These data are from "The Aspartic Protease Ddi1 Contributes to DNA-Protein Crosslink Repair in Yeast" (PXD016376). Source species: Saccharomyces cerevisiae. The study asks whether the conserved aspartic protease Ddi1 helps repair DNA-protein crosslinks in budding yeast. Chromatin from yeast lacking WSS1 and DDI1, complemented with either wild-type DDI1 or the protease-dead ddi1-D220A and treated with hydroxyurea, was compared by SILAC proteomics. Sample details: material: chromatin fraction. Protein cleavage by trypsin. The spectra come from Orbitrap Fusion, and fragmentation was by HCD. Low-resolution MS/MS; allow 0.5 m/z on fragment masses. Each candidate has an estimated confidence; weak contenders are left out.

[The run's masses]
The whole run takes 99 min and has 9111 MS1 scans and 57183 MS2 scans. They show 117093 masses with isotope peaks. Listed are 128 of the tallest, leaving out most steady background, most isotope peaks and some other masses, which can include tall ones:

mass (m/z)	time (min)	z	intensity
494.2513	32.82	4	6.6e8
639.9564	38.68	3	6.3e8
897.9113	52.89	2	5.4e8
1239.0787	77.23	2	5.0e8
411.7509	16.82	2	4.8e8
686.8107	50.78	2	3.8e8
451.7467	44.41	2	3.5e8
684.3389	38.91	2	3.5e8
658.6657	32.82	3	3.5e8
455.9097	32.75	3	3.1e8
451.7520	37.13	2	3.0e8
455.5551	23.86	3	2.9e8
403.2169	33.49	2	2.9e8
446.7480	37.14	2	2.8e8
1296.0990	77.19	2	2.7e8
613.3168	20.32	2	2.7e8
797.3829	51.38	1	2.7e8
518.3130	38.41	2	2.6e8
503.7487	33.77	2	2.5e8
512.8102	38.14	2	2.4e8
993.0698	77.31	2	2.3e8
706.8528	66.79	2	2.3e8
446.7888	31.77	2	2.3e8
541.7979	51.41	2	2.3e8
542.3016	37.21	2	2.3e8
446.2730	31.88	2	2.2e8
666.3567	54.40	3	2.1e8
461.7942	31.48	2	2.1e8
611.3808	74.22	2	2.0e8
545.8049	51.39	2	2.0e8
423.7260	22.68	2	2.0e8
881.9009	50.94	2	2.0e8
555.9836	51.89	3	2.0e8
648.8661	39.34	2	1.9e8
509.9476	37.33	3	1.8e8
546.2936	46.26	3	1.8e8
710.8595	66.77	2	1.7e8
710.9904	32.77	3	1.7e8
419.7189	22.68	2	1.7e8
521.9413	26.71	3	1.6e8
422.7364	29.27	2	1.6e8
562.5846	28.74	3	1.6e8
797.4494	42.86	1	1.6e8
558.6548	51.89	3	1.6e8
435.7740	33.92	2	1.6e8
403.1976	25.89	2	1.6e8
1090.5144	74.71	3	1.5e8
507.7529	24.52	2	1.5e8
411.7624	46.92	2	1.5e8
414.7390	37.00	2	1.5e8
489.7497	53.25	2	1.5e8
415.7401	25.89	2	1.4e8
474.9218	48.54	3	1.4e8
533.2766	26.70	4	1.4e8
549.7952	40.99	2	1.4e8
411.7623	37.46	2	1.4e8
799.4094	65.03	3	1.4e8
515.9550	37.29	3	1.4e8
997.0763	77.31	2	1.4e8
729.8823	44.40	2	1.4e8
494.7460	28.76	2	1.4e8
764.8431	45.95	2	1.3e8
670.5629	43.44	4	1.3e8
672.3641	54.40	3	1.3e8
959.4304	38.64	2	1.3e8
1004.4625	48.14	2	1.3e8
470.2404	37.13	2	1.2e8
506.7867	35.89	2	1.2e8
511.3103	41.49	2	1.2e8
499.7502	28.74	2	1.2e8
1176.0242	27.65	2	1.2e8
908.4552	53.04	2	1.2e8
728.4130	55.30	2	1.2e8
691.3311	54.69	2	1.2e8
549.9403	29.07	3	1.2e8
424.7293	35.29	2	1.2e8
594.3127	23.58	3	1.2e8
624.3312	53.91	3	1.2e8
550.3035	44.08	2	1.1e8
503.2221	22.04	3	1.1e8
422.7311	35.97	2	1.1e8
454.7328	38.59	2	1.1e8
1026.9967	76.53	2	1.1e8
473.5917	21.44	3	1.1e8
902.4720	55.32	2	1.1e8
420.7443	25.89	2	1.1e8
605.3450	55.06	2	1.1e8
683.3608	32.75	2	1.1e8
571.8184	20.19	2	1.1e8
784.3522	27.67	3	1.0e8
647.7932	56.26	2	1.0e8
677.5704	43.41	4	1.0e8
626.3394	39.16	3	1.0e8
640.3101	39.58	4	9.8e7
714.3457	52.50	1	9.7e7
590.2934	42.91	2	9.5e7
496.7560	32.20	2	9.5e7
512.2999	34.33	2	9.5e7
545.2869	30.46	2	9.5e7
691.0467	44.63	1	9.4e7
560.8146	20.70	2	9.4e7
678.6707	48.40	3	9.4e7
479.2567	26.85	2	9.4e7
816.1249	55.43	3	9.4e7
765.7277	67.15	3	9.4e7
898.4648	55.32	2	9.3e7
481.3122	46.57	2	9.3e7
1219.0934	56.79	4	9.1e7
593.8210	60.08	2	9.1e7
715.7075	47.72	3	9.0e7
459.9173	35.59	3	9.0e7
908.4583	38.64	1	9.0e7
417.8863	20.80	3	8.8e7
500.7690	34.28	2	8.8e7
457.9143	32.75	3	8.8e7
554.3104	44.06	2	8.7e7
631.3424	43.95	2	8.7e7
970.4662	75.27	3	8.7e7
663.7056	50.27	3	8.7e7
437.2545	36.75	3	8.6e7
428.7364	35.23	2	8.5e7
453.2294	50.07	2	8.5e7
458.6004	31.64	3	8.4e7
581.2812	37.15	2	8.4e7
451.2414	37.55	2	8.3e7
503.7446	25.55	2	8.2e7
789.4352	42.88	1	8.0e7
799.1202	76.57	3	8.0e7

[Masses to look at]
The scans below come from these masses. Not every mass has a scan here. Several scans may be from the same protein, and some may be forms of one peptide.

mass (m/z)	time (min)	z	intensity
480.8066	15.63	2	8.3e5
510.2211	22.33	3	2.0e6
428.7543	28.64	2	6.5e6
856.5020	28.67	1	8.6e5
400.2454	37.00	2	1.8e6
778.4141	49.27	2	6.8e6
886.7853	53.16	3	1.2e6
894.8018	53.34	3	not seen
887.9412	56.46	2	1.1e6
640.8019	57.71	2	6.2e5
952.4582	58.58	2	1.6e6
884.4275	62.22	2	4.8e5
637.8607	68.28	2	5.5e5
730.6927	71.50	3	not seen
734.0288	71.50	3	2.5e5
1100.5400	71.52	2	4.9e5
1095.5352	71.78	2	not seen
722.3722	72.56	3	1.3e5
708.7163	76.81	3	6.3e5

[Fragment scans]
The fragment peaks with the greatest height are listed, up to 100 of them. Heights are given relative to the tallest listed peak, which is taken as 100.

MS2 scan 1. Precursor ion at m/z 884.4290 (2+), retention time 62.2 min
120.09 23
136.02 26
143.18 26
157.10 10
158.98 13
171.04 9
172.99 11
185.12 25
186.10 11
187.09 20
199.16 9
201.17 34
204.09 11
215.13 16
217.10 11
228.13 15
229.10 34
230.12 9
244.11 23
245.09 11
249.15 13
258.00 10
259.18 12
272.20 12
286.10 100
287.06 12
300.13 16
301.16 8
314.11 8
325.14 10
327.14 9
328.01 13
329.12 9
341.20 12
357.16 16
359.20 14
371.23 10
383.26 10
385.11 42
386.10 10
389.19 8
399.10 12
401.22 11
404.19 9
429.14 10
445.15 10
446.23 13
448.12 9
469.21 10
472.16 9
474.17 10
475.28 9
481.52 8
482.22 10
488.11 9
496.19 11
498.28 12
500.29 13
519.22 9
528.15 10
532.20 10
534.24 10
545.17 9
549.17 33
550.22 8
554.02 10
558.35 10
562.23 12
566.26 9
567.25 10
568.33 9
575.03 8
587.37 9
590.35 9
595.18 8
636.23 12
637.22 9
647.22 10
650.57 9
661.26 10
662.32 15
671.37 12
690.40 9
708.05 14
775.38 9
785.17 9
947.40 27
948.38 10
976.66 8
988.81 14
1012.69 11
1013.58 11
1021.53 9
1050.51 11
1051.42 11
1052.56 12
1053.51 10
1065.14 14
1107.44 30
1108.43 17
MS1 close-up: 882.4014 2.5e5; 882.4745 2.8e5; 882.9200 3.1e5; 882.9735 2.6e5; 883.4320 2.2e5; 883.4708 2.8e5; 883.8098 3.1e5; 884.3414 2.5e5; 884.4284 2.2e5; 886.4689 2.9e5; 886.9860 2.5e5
Leading candidate: N[Deamidated]GLVLYC[Carbamidomethyl]GDIITEDGK (0.98)
Matched peaks: 136.02 is imm. Y | 172.99 is b2 | 187.09 is y2-NH3 | 204.09 is y2 | 258.00 is a3 | 286.10 is b3 | 357.16 is a4 | 385.11 is b4 | 386.10 is b4 13C | 448.12 is y4 | 498.28 is b5 | 532.20 is y5-NH3 | 549.17 is y5 | 550.22 is y5 13C | 661.26 is b6 | 662.32 is y6 | 775.38 is y7 | 947.40 is y9 | 948.38 is y9 13C | 1107.44 is y10 | 1108.43 is y10 13C

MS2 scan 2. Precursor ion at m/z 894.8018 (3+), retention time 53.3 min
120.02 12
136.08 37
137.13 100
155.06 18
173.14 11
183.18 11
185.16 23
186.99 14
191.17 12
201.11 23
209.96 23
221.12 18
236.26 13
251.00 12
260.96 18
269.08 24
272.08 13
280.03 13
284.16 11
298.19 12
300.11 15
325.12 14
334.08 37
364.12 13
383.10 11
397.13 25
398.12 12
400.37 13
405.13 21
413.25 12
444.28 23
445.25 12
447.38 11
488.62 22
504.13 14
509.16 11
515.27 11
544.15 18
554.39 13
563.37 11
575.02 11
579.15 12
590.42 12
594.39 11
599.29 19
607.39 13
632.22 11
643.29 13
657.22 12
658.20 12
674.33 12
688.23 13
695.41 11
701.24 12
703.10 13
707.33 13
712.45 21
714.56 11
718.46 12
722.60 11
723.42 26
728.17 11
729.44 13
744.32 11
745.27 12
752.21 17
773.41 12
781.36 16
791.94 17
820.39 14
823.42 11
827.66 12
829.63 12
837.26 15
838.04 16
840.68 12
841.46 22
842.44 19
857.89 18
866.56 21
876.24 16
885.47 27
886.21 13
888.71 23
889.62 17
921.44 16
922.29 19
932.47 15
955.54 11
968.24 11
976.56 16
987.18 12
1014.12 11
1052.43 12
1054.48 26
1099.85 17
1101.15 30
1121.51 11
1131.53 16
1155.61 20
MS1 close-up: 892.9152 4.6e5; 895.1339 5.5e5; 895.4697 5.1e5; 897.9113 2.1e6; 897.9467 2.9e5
Leading candidate: K[Label:13C(6)15N(2)]VTFDIEPYK[Label:13C(6)15N(2)]PINTSLYLC[Carbamidomethyl]DNK[Label:13C(6)15N(2)] (0.99)
Matched peaks: 120.02 is imm. F | 136.08 is imm. Y | 137.13 is y1-H2O | 155.06 is y1 | 269.08 is y2 | 300.11 is b5++ | 544.15 is y4 | 599.29 is b5 | 657.22 is y5 | 712.45 is b6 | 723.42 is y12++ | 781.36 is b13++ | 820.39 is y6 | 841.46 is b7 | 921.44 is y15++ or b8-NH3 | 1121.51 is y9

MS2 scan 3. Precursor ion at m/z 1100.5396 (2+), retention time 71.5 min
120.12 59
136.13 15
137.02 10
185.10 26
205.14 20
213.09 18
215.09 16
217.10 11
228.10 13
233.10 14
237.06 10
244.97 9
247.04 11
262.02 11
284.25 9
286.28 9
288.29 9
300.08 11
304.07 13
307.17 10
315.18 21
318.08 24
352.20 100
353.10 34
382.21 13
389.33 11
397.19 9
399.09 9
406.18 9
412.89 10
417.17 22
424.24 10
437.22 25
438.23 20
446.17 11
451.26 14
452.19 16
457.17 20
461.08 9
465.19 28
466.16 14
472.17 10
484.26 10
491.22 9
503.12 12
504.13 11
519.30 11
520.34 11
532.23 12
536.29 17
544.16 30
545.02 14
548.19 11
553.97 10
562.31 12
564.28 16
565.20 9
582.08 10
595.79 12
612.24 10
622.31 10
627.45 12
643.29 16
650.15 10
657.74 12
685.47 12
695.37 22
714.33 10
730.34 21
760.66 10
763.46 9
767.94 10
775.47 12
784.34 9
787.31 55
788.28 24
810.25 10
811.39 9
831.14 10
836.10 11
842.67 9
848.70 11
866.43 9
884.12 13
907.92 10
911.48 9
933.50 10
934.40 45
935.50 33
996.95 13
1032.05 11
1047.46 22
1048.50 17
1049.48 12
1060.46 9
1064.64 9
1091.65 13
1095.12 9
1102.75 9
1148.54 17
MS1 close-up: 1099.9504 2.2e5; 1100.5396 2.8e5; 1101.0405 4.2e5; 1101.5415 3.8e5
Leading candidate: FGFIVMDGQGTLFGSVSGNTR[Label:13C(6)15N(4)] (0.99)
Matched peaks: 185.10 is y1 | 205.14 is b2 | 352.20 is b3 | 353.10 is b3 13C | 437.22 is a4 | 457.17 is y4 | 465.19 is b4 | 536.29 is a5 | 544.16 is y5 | 545.02 is y5 13C | 564.28 is b5 | 643.29 is y6 | 695.37 is b6 | 730.34 is y7 | 787.31 is y8 | 788.28 is y8 13C | 810.25 is b7 | 934.40 is y9 | 935.50 is y9 13C | 1047.46 is y10 | 1048.50 is y10 13C | 1091.65 is prec-H2O++ | 1148.54 is y11

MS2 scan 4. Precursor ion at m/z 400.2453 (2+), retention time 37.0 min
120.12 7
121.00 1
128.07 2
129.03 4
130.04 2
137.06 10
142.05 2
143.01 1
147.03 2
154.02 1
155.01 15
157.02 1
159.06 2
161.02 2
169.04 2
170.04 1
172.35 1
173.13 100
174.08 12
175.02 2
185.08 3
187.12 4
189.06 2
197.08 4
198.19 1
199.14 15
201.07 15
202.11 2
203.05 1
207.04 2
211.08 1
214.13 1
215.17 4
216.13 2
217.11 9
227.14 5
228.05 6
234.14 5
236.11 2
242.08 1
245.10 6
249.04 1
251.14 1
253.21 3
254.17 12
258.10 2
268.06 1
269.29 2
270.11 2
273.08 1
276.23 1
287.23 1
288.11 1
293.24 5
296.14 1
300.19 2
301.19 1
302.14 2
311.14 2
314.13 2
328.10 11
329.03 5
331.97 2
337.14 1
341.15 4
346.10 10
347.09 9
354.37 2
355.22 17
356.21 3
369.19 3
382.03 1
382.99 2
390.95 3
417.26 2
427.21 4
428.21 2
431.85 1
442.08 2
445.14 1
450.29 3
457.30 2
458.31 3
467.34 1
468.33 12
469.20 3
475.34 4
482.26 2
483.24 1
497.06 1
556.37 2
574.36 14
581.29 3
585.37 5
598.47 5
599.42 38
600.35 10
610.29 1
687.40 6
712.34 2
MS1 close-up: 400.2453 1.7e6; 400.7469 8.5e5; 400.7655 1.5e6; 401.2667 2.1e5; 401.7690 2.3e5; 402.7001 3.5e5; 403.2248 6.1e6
Leading candidate: SLMLTVK[Label:13C(6)15N(2)] (0.99)
Matched peaks: 137.06 is y1-H2O | 155.01 is y1 | 173.13 is a2 | 201.07 is b2 | 254.17 is y2 | 355.22 is y3 | 356.21 is y3 13C | 427.21 is b4-H2O | 450.29 is y4-H2O | 468.33 is y4 | 469.20 is y4 13C | 581.29 is y5-H2O | 599.42 is y5 | 600.35 is y5 13C | 712.34 is y6

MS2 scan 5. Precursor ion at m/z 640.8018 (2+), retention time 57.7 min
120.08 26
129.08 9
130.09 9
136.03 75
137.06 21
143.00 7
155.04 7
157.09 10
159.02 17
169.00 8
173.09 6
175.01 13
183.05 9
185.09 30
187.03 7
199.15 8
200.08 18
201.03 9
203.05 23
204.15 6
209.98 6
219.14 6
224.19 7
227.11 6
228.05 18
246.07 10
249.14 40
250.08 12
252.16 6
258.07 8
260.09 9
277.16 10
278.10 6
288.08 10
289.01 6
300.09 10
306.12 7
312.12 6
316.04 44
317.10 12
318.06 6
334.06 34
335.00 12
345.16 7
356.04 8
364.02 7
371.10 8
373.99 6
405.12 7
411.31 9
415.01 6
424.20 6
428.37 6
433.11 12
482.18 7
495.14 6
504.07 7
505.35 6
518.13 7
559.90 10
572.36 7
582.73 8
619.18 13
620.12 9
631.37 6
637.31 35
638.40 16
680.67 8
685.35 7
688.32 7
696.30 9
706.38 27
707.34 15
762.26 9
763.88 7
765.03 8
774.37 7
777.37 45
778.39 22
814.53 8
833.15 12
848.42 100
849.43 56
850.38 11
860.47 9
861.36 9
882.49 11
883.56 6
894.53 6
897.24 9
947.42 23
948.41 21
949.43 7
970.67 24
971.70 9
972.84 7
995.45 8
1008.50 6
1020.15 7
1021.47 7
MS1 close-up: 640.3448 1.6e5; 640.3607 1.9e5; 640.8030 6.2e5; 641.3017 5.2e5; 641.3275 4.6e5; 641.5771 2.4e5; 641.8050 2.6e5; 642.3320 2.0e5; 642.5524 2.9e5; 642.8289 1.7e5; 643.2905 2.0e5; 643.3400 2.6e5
Leading candidate: DSMVAASTWFR[Label:13C(6)15N(4)] (0.99)
Matched peaks: 120.08 is imm. F | 159.02 is imm. W | 175.01 is a2 | 185.09 is y1 | 203.05 is b2 | 306.12 is a3 | 316.04 is b3-H2O | 334.06 is b3 | 405.12 is a4 | 433.11 is b4 | 518.13 is y3 | 619.18 is y4 | 688.32 is y5-H2O | 706.38 is y5 | 707.34 is y5 13C | 777.37 is y6 | 778.39 is y6 13C | 848.42 is y7 | 849.43 is y7 13C | 947.42 is y8

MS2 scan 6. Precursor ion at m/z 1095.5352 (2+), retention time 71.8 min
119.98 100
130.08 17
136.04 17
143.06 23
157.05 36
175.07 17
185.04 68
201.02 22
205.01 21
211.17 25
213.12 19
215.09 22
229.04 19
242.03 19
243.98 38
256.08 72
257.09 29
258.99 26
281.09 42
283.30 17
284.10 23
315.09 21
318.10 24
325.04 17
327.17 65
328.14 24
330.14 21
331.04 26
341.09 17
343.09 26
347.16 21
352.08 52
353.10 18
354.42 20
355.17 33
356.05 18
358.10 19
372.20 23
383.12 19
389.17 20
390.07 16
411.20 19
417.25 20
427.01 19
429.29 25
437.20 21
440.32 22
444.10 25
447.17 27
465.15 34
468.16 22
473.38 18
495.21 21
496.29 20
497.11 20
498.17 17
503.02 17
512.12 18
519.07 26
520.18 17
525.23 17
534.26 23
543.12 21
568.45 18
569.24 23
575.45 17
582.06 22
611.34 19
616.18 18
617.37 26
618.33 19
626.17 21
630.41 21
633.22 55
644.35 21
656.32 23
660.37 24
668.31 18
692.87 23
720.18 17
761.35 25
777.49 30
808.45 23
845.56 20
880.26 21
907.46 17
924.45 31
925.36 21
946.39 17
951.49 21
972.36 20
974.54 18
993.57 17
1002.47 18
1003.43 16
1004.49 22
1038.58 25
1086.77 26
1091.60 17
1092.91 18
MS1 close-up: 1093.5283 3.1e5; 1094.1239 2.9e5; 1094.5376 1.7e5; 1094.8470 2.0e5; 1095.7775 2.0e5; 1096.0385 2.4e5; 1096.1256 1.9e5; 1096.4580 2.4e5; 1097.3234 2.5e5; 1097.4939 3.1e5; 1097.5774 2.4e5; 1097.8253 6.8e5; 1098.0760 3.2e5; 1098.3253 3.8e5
Relative to scan 3, the neutral mass is about 10.01 Da lighter. Shared peaks include that scan's b2, b3 and b4. Shifted by that mass: that scan's y1 to 175.07, y5 to 534.26, y6 to 633.22, y7 to 720.18, y8 to 777.49.
Leading candidate: FGFIVMDGQGTLFGSVSGNTR (0.99)
Matched peaks: 157.05 is y1-H2O | 175.07 is y1 | 205.01 is b2 | 352.08 is b3 | 353.10 is b3 13C | 437.20 is a4 | 447.17 is y4 or b4-H2O | 465.15 is b4 | 534.26 is y5 | 633.22 is y6 | 720.18 is y7 | 777.49 is y8 | 924.45 is y9 | 925.36 is y9 13C | 993.57 is y19++ | 1086.77 is prec-H2O++

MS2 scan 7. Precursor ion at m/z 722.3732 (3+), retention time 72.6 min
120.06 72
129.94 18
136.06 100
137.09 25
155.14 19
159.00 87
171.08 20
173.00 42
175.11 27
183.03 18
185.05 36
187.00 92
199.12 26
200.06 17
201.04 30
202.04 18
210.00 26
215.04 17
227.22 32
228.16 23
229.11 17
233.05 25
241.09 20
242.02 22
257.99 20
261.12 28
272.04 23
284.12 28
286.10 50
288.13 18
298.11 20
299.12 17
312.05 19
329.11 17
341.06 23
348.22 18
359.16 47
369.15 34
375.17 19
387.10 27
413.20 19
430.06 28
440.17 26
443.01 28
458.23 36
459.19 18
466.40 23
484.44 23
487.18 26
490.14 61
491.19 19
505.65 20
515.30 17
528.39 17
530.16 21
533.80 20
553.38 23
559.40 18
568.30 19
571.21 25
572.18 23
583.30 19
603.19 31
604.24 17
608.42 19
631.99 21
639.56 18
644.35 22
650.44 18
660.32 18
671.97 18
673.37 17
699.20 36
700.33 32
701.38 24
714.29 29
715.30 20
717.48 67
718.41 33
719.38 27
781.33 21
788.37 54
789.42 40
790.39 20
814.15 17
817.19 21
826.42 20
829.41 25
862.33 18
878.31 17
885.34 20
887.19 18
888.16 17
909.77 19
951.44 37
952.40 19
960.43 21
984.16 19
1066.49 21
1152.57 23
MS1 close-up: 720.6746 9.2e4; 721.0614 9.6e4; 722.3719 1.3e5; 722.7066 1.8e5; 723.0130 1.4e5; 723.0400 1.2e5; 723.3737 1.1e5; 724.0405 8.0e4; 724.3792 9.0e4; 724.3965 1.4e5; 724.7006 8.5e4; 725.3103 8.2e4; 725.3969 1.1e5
Leading candidate: DAVTALNSLQSNYANIMAIR (0.99)
Matched peaks: 136.06 is imm. Y | 159.00 is a2 | 175.11 is y1 | 187.00 is b2 | 286.10 is b3 | 288.13 is y2 | 359.16 is y3 | 369.15 is b4-H2O | 387.10 is b4 | 440.17 is b5-H2O | 458.23 is b5 | 490.14 is y4 | 491.19 is y4 13C | 571.21 is b6 | 603.19 is y5 | 717.48 is y6 | 718.41 is y6 13C | 788.37 is y7 | 885.34 is b9 | 951.44 is y8 | 952.40 is y8 13C | 1152.57 is y10

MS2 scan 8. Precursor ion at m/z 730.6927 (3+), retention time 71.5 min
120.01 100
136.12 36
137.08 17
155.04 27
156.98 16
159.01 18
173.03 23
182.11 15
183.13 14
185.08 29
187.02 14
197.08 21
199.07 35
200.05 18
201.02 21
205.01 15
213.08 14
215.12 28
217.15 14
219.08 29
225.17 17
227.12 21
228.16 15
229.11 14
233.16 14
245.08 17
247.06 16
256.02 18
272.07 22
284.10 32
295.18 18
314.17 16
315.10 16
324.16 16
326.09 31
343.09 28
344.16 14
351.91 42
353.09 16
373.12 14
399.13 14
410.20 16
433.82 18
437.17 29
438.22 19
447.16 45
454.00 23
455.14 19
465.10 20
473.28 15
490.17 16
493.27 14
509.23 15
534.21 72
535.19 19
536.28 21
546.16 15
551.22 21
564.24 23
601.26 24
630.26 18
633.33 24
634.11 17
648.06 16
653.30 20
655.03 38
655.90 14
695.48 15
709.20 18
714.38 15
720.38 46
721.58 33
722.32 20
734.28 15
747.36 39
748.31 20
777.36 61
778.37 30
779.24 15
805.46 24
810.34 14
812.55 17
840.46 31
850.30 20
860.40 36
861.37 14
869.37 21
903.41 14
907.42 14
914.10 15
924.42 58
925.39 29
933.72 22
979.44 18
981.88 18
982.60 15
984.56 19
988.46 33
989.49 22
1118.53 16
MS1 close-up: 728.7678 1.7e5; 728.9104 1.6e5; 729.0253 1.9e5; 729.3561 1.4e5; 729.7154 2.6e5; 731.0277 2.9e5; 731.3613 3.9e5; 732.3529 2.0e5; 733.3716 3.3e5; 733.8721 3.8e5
Same neutral mass as scan 6, at another charge and at about the same time. Shared peaks include that scan's b2, y5, y6, y7, y8 and y9.
Leading candidate: FGFIVMDGQGTLFGSVSGNTR (0.99)
Matched peaks: 120.01 is imm. F | 187.02 is b2-H2O | 205.01 is b2 | 324.16 is a3 | 373.12 is y3-NH3 | 437.17 is a4 | 447.16 is y4 | 534.21 is y5 | 535.19 is y5 13C | 536.28 is a5 | 564.24 is b5 | 633.33 is y6 | 720.38 is y7 | 777.36 is y8 | 778.37 is y8 13C | 810.34 is b7 | 907.42 is y9-NH3 | 924.42 is y9 | 925.39 is y9 13C

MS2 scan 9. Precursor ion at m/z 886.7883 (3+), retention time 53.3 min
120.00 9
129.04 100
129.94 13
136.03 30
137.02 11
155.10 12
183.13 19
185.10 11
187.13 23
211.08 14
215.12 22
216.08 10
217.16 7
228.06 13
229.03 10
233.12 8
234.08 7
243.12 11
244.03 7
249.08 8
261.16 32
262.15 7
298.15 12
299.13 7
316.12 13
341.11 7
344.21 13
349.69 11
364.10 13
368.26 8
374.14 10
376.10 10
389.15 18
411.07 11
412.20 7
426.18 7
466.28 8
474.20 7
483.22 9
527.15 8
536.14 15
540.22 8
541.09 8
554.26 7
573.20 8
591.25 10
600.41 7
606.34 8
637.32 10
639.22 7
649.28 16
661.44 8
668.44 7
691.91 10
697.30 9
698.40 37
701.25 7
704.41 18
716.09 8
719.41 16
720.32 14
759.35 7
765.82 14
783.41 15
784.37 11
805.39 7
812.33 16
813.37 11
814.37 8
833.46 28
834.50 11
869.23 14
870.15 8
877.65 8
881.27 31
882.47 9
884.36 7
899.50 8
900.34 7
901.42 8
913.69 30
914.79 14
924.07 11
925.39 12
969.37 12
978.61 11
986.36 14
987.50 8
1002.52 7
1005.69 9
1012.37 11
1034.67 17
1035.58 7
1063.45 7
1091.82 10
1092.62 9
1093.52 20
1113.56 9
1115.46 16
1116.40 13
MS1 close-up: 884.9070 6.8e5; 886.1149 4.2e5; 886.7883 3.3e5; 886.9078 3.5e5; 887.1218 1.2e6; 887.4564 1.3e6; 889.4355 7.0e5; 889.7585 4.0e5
Leading candidate: KVTFDIEPYKPINTSLYLC[Carbamidomethyl]DNK (0.99)
Matched peaks: 120.00 is imm. F | 129.04 is y1-H2O | 136.03 is imm. Y | 211.08 is b2-NH3 | 228.06 is b2 | 243.12 is y2-H2O | 261.16 is y2 | 376.10 is y3 | 536.14 is y4 | 591.25 is b5 | 649.28 is y5 | 704.41 is b6 | 719.41 is y12++ | 783.41 is y13++ | 812.33 is y6 | 833.46 is b7 | 834.50 is b7 13C | 913.69 is y15++ | 924.07 is b16++ | 925.39 is y7 | 1005.69 is b17++ | 1012.37 is y8 | 1034.67 is y17++ | 1093.52 is b9 | 1113.56 is y9

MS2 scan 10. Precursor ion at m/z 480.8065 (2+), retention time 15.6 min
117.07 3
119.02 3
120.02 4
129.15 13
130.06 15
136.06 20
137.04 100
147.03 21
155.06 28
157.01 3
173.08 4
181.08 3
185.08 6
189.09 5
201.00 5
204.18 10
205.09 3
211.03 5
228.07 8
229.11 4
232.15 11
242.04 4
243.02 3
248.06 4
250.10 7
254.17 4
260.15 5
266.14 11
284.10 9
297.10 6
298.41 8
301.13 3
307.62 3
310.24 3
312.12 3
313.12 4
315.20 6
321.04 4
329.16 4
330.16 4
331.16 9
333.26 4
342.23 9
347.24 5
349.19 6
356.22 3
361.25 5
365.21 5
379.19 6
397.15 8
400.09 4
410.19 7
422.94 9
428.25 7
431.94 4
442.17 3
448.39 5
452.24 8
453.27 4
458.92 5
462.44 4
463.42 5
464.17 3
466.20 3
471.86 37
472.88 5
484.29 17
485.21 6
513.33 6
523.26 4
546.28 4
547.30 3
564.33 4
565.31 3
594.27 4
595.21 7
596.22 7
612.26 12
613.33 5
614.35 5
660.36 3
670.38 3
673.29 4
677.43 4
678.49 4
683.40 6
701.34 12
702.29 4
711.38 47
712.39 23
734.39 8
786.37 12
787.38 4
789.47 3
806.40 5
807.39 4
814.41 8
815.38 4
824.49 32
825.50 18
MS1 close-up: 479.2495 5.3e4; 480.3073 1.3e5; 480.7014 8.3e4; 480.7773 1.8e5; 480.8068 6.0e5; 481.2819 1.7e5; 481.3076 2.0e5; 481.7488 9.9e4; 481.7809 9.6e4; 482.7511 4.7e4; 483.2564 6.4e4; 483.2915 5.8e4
Leading candidate: K[Label:13C(6)15N(2)]LVQSLEK[Label:13C(6)15N(2)] (0.99)
Matched peaks: 137.04 is y1-H2O | 155.06 is y1 | 232.15 is b2-H2O | 250.10 is b2 | 266.14 is y2-H2O | 284.10 is y2 | 331.16 is b3-H2O | 349.19 is b3 | 379.19 is y3-H2O | 397.15 is y3 | 466.20 is y4-H2O | 471.86 is prec-H2O++ | 484.29 is y4 | 485.21 is y4 13C | 546.28 is b5-H2O | 564.33 is b5 | 594.27 is y5-H2O | 595.21 is y5-NH3 | 612.26 is y5 | 613.33 is y5 13C | 660.36 is b6-NH3 | 677.43 is b6 | 711.38 is y6 | 712.39 is y6 13C | 824.49 is y7 | 825.50 is y7 13C

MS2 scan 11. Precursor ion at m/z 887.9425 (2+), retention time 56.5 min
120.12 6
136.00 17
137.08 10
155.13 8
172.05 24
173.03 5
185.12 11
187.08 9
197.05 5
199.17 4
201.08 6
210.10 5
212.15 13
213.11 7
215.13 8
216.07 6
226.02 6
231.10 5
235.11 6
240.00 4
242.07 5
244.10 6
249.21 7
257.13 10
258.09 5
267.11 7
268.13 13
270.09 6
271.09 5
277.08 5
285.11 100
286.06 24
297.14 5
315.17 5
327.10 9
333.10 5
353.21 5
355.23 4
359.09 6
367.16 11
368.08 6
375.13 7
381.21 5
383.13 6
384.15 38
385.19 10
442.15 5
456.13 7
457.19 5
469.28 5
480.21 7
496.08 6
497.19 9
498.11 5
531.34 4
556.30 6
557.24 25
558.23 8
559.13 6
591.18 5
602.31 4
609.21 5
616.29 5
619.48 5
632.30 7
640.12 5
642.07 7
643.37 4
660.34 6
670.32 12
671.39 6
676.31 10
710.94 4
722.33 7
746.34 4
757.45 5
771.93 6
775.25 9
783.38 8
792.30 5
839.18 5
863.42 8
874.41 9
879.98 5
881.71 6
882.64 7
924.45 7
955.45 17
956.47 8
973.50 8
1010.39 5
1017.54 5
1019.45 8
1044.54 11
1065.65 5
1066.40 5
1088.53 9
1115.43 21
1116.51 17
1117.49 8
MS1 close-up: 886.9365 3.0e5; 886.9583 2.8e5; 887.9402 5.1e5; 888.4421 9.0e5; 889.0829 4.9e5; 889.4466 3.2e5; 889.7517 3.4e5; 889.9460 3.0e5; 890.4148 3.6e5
Leading candidate: NGLVLYC[Carbamidomethyl]GDIITEDGK[Label:13C(6)15N(2)] (0.99)
Matched peaks: 136.00 is imm. Y | 155.13 is y1 | 172.05 is b2 | 212.15 is y2 | 257.13 is a3 | 267.11 is b3-H2O | 268.13 is b3-NH3 | 285.11 is b3 | 327.10 is y3 | 367.16 is b4-NH3 | 384.15 is b4 | 385.19 is b4 13C | 456.13 is y4 | 469.28 is a5 | 480.21 is b5-NH3 | 497.19 is b5 | 557.24 is y5 | 632.30 is a6 | 643.37 is b6-NH3 | 660.34 is b6 | 670.32 is y6 | 671.39 is y6 13C | 783.38 is y7 | 792.30 is a7 | 955.45 is y9 | 956.47 is y9 13C | 1088.53 is b10-NH3 | 1115.43 is y10 | 1116.51 is y10 13C

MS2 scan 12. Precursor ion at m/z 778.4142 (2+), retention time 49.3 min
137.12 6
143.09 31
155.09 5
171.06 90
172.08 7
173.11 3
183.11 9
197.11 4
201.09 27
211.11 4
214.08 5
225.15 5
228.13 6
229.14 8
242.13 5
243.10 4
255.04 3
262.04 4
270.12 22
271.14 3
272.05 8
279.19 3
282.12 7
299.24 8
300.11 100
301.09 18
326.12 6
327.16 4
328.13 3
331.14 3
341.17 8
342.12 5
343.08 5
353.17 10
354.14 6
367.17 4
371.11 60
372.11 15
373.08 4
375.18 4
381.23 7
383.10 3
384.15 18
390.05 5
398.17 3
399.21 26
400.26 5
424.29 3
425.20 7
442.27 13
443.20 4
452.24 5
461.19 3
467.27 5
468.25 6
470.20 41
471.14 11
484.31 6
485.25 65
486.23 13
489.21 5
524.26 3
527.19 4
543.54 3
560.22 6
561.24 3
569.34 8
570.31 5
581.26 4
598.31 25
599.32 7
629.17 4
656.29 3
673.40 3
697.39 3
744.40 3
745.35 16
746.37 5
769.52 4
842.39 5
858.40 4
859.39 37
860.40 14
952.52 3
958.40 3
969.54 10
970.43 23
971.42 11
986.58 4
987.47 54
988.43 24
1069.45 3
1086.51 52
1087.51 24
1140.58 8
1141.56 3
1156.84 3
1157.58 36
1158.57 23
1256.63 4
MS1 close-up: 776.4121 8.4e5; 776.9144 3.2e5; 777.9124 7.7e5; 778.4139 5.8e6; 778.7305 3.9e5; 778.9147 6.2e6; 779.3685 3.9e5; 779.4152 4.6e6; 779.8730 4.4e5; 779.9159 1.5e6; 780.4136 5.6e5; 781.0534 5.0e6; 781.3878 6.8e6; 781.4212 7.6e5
Leading candidate: VAEVAVQNFITNDK[Label:13C(6)15N(2)] (0.99)
Matched peaks: 137.12 is y1-H2O | 143.09 is a2 | 155.09 is y1 | 171.06 is b2 | 270.12 is y2 | 272.05 is a3 | 282.12 is b3-H2O | 300.11 is b3 | 367.17 is y3-NH3 | 371.11 is a4 | 381.23 is b4-H2O | 384.15 is y3 | 399.21 is b4 | 400.26 is b4 13C | 442.27 is a5 | 452.24 is b5-H2O | 467.27 is y4-H2O | 468.25 is y4-NH3 | 470.20 is b5 | 471.14 is b5 13C | 485.25 is y4 | 486.23 is y4 13C | 569.34 is b6 | 581.26 is y5-NH3 | 598.31 is y5 | 599.32 is y5 13C | 697.39 is b7 | 745.35 is y6 | 746.37 is y6 13C | 842.39 is y7-NH3 | 859.39 is y7 | 860.40 is y7 13C | 958.40 is b9 | 969.54 is y8-H2O | 970.43 is y8-NH3 | 971.42 is y8-NH3 13C | 987.47 is y8 | 988.43 is y8 13C | 1086.51 is y9 | 1087.51 is y9 13C | 1140.58 is y10-NH3 | 1141.56 is y10-NH3 13C | 1157.58 is y10 | 1158.57 is y10 13C | 1256.63 is y11

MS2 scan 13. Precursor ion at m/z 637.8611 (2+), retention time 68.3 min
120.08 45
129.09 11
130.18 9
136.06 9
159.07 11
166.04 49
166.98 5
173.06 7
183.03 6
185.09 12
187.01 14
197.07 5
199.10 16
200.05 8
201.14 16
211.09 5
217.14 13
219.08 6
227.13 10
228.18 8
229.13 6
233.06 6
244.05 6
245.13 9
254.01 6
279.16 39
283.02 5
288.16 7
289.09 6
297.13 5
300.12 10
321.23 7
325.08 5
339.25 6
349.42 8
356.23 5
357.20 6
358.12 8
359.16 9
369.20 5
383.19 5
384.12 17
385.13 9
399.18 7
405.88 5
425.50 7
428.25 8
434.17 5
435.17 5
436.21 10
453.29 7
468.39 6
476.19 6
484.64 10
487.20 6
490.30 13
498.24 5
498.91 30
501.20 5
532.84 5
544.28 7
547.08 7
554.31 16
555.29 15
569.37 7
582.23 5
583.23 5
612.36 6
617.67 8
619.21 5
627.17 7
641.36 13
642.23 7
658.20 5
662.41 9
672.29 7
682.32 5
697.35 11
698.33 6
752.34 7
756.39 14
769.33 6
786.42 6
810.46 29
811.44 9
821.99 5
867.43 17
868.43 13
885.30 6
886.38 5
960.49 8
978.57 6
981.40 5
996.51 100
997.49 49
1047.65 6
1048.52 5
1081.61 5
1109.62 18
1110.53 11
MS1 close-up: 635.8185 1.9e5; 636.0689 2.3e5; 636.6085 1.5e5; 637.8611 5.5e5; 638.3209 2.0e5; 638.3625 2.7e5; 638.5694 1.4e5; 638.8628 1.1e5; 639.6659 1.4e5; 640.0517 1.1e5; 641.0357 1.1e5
Leading candidate: KPLNPFLGELF (0.99)
Matched peaks: 120.08 is imm. F | 166.04 is y1 | 279.16 is y2 | 321.23 is b3-H2O | 339.25 is b3 | 436.21 is b4-NH3 | 453.29 is b4 | 498.91 is b9++ | 697.35 is b6 | 698.33 is b6 13C | 810.46 is b7 | 811.44 is b7 13C | 867.43 is b8 | 978.57 is b9-H2O | 996.51 is b9 | 997.49 is b9 13C | 1081.61 is a10 | 1109.62 is b10 | 1110.53 is b10 13C

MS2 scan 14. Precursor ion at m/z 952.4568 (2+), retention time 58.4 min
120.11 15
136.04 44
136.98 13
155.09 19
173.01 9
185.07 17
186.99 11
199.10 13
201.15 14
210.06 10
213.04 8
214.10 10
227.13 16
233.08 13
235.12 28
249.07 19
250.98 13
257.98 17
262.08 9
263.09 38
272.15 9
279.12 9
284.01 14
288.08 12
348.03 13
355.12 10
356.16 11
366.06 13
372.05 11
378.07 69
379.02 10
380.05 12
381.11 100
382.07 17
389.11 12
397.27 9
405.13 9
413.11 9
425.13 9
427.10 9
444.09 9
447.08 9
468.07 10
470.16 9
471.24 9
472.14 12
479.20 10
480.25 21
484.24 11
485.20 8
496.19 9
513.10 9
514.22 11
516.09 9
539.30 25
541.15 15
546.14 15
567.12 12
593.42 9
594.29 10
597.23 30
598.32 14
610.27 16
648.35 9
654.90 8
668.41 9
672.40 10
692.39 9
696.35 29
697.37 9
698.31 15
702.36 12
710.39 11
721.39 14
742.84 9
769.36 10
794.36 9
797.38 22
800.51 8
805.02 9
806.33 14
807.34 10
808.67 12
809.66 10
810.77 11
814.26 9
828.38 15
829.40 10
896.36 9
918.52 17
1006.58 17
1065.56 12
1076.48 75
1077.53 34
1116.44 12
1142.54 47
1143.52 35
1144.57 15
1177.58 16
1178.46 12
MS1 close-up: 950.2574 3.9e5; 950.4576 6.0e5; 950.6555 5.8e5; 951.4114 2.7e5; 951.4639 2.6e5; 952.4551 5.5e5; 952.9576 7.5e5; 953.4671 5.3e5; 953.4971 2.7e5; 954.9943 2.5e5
Leading candidate: DFDYSVTPEEGALVPEK[Label:13C(6)15N(2)] (0.99)
Matched peaks: 120.11 is imm. F | 136.04 is imm. Y | 155.09 is y1 | 235.12 is a2 | 263.09 is b2 | 284.01 is y2 | 378.07 is b3 | 379.02 is b3 13C | 381.11 is y3 | 382.07 is y3 13C | 480.25 is y4 | 541.15 is b4 | 593.42 is y5 | 610.27 is b5-H2O | 721.39 is y7 | 828.38 is b7 | 829.40 is b7 13C | 1076.48 is y10 | 1077.53 is y10 13C | 1177.58 is y11 | 1178.46 is y11 13C

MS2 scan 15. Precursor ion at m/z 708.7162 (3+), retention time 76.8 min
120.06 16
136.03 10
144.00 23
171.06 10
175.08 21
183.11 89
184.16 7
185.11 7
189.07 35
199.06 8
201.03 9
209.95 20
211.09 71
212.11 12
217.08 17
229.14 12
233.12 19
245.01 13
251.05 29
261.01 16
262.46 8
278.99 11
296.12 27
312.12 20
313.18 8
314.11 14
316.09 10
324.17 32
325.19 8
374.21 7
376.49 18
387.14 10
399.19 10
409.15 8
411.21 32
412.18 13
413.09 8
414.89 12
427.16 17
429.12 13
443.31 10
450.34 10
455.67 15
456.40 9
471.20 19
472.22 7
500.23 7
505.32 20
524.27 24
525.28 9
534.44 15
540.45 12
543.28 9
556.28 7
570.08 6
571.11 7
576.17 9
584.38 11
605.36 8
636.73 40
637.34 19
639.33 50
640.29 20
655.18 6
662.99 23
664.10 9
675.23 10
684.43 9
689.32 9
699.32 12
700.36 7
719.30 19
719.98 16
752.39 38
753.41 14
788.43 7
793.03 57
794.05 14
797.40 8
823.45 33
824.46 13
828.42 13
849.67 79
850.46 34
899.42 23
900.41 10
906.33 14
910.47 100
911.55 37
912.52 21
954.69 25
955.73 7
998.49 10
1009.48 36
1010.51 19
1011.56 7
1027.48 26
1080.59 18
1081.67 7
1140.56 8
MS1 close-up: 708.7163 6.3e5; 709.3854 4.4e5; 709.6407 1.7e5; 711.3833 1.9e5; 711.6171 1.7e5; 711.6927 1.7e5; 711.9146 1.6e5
Leading candidate: DTPILFLDEAVSALDIVHR (0.99)
Matched peaks: 120.06 is imm. F | 175.08 is y1 | 189.07 is a2 | 199.06 is b2-H2O | 217.08 is b2 | 296.12 is b3-H2O | 312.12 is y2 | 314.11 is b3 | 399.19 is a4 | 409.15 is b4-H2O | 411.21 is y3 | 427.16 is b4 | 505.32 is y9++ | 524.27 is y4 | 525.28 is y4 13C | 605.36 is y11++ | 636.73 is y17+++ | 639.33 is y5 | 640.29 is y5 13C | 662.99 is y12++ | 719.30 is y13++ | 752.39 is y6 | 753.41 is y6 13C | 793.03 is y14++ | 823.45 is y7 | 824.46 is y7 13C | 849.67 is y15++ | 910.47 is y8 | 911.55 is y8 13C | 954.69 is y17++ | 1009.48 is y9 | 1010.51 is y9 13C | 1080.59 is y10 | 1081.67 is y10 13C

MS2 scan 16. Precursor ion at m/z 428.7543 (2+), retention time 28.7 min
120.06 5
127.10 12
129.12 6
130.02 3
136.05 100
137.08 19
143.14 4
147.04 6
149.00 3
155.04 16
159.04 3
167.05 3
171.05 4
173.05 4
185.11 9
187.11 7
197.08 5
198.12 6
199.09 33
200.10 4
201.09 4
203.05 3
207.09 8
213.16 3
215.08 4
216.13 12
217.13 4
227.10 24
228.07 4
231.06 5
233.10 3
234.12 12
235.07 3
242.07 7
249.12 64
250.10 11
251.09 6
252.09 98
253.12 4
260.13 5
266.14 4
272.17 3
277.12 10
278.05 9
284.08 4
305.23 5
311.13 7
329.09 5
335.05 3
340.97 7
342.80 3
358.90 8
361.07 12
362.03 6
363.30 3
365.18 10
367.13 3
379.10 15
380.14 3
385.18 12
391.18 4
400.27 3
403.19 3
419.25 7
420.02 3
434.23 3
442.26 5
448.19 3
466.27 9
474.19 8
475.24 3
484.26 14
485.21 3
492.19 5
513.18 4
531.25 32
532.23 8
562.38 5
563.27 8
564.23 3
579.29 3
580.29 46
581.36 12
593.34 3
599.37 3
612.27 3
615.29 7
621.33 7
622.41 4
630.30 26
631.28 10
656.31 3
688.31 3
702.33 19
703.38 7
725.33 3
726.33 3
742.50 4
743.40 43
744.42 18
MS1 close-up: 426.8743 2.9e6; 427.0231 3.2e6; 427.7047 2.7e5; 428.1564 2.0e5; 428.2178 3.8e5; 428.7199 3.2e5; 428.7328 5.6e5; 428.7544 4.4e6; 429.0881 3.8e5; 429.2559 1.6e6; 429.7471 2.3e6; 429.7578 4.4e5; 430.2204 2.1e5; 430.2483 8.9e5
Leading candidate: LYNTLPK[Label:13C(6)15N(2)] (0.99)
Matched peaks: 136.05 is imm. Y | 155.04 is y1 | 234.12 is y2-H2O | 249.12 is a2 | 252.09 is y2 | 277.12 is b2 | 365.18 is y3 | 391.18 is b3 | 466.27 is y4 | 474.19 is b4-H2O | 492.19 is b4 | 563.27 is y5-NH3 | 564.23 is y5-NH3 13C | 580.29 is y5 | 581.36 is y5 13C | 702.33 is b6 | 703.38 is b6 13C | 725.33 is y6-H2O | 743.40 is y6 | 744.42 is y6 13C

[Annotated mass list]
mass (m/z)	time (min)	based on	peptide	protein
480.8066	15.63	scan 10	K[Label:13C(6)15N(2)]LVQSLEK[Label:13C(6)15N(2)]	SUP45
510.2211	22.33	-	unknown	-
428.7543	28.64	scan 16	LYNTLPK[Label:13C(6)15N(2)]	SUP45
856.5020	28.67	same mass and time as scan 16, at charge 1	LYNTLPK[Label:13C(6)15N(2)]	SUP45
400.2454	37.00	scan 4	SLMLTVK[Label:13C(6)15N(2)]	KES1
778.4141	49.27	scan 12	VAEVAVQNFITNDK[Label:13C(6)15N(2)]	SUP45
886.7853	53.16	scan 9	KVTFDIEPYKPINTSLYLC[Carbamidomethyl]DNK	SUP45
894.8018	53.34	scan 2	K[Label:13C(6)15N(2)]VTFDIEPYK[Label:13C(6)15N(2)]PINTSLYLC[Carbamidomethyl]DNK[Label:13C(6)15N(2)]	SUP45
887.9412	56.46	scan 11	NGLVLYC[Carbamidomethyl]GDIITEDGK[Label:13C(6)15N(2)]	SUP45
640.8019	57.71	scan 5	DSMVAASTWFR[Label:13C(6)15N(4)]	MET7
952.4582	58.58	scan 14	DFDYSVTPEEGALVPEK[Label:13C(6)15N(2)]	KES1
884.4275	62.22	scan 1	N[Deamidated]GLVLYC[Carbamidomethyl]GDIITEDGK	SUP45
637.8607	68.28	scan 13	KPLNPFLGELF	KES1
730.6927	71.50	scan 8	FGFIVMDGQGTLFGSVSGNTR	SUP45
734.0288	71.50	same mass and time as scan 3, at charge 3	FGFIVMDGQGTLFGSVSGNTR[Label:13C(6)15N(4)]	SUP45
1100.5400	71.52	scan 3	FGFIVMDGQGTLFGSVSGNTR[Label:13C(6)15N(4)]	SUP45
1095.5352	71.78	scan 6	FGFIVMDGQGTLFGSVSGNTR	SUP45
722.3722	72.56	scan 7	DAVTALNSLQSNYANIMAIR	MET7
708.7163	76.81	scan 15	DTPILFLDEAVSALDIVHR	STE6

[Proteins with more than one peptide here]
- Scans 1, 2, 3, 6, 8, 9, 10, 11, 12 and 16: 6 peptides of Eukaryotic peptide chain release factor subunit 1 (SUP45, P12385). These scans cover residues 16-23, 81-103, 106-127, 143-163 and 202-215 of its 437 residues.
- Scans 4, 13 and 14: 3 peptides of Oxysterol-binding protein homolog 4 (KES1, P35844). These scans cover residues 109-119, 174-180 and 364-380 of its 434 residues.
- Scans 5 and 7: 2 peptides of Folylpolyglutamate synthase (MET7, Q08645). These scans cover residues 70-89 and 402-412 of its 548 residues.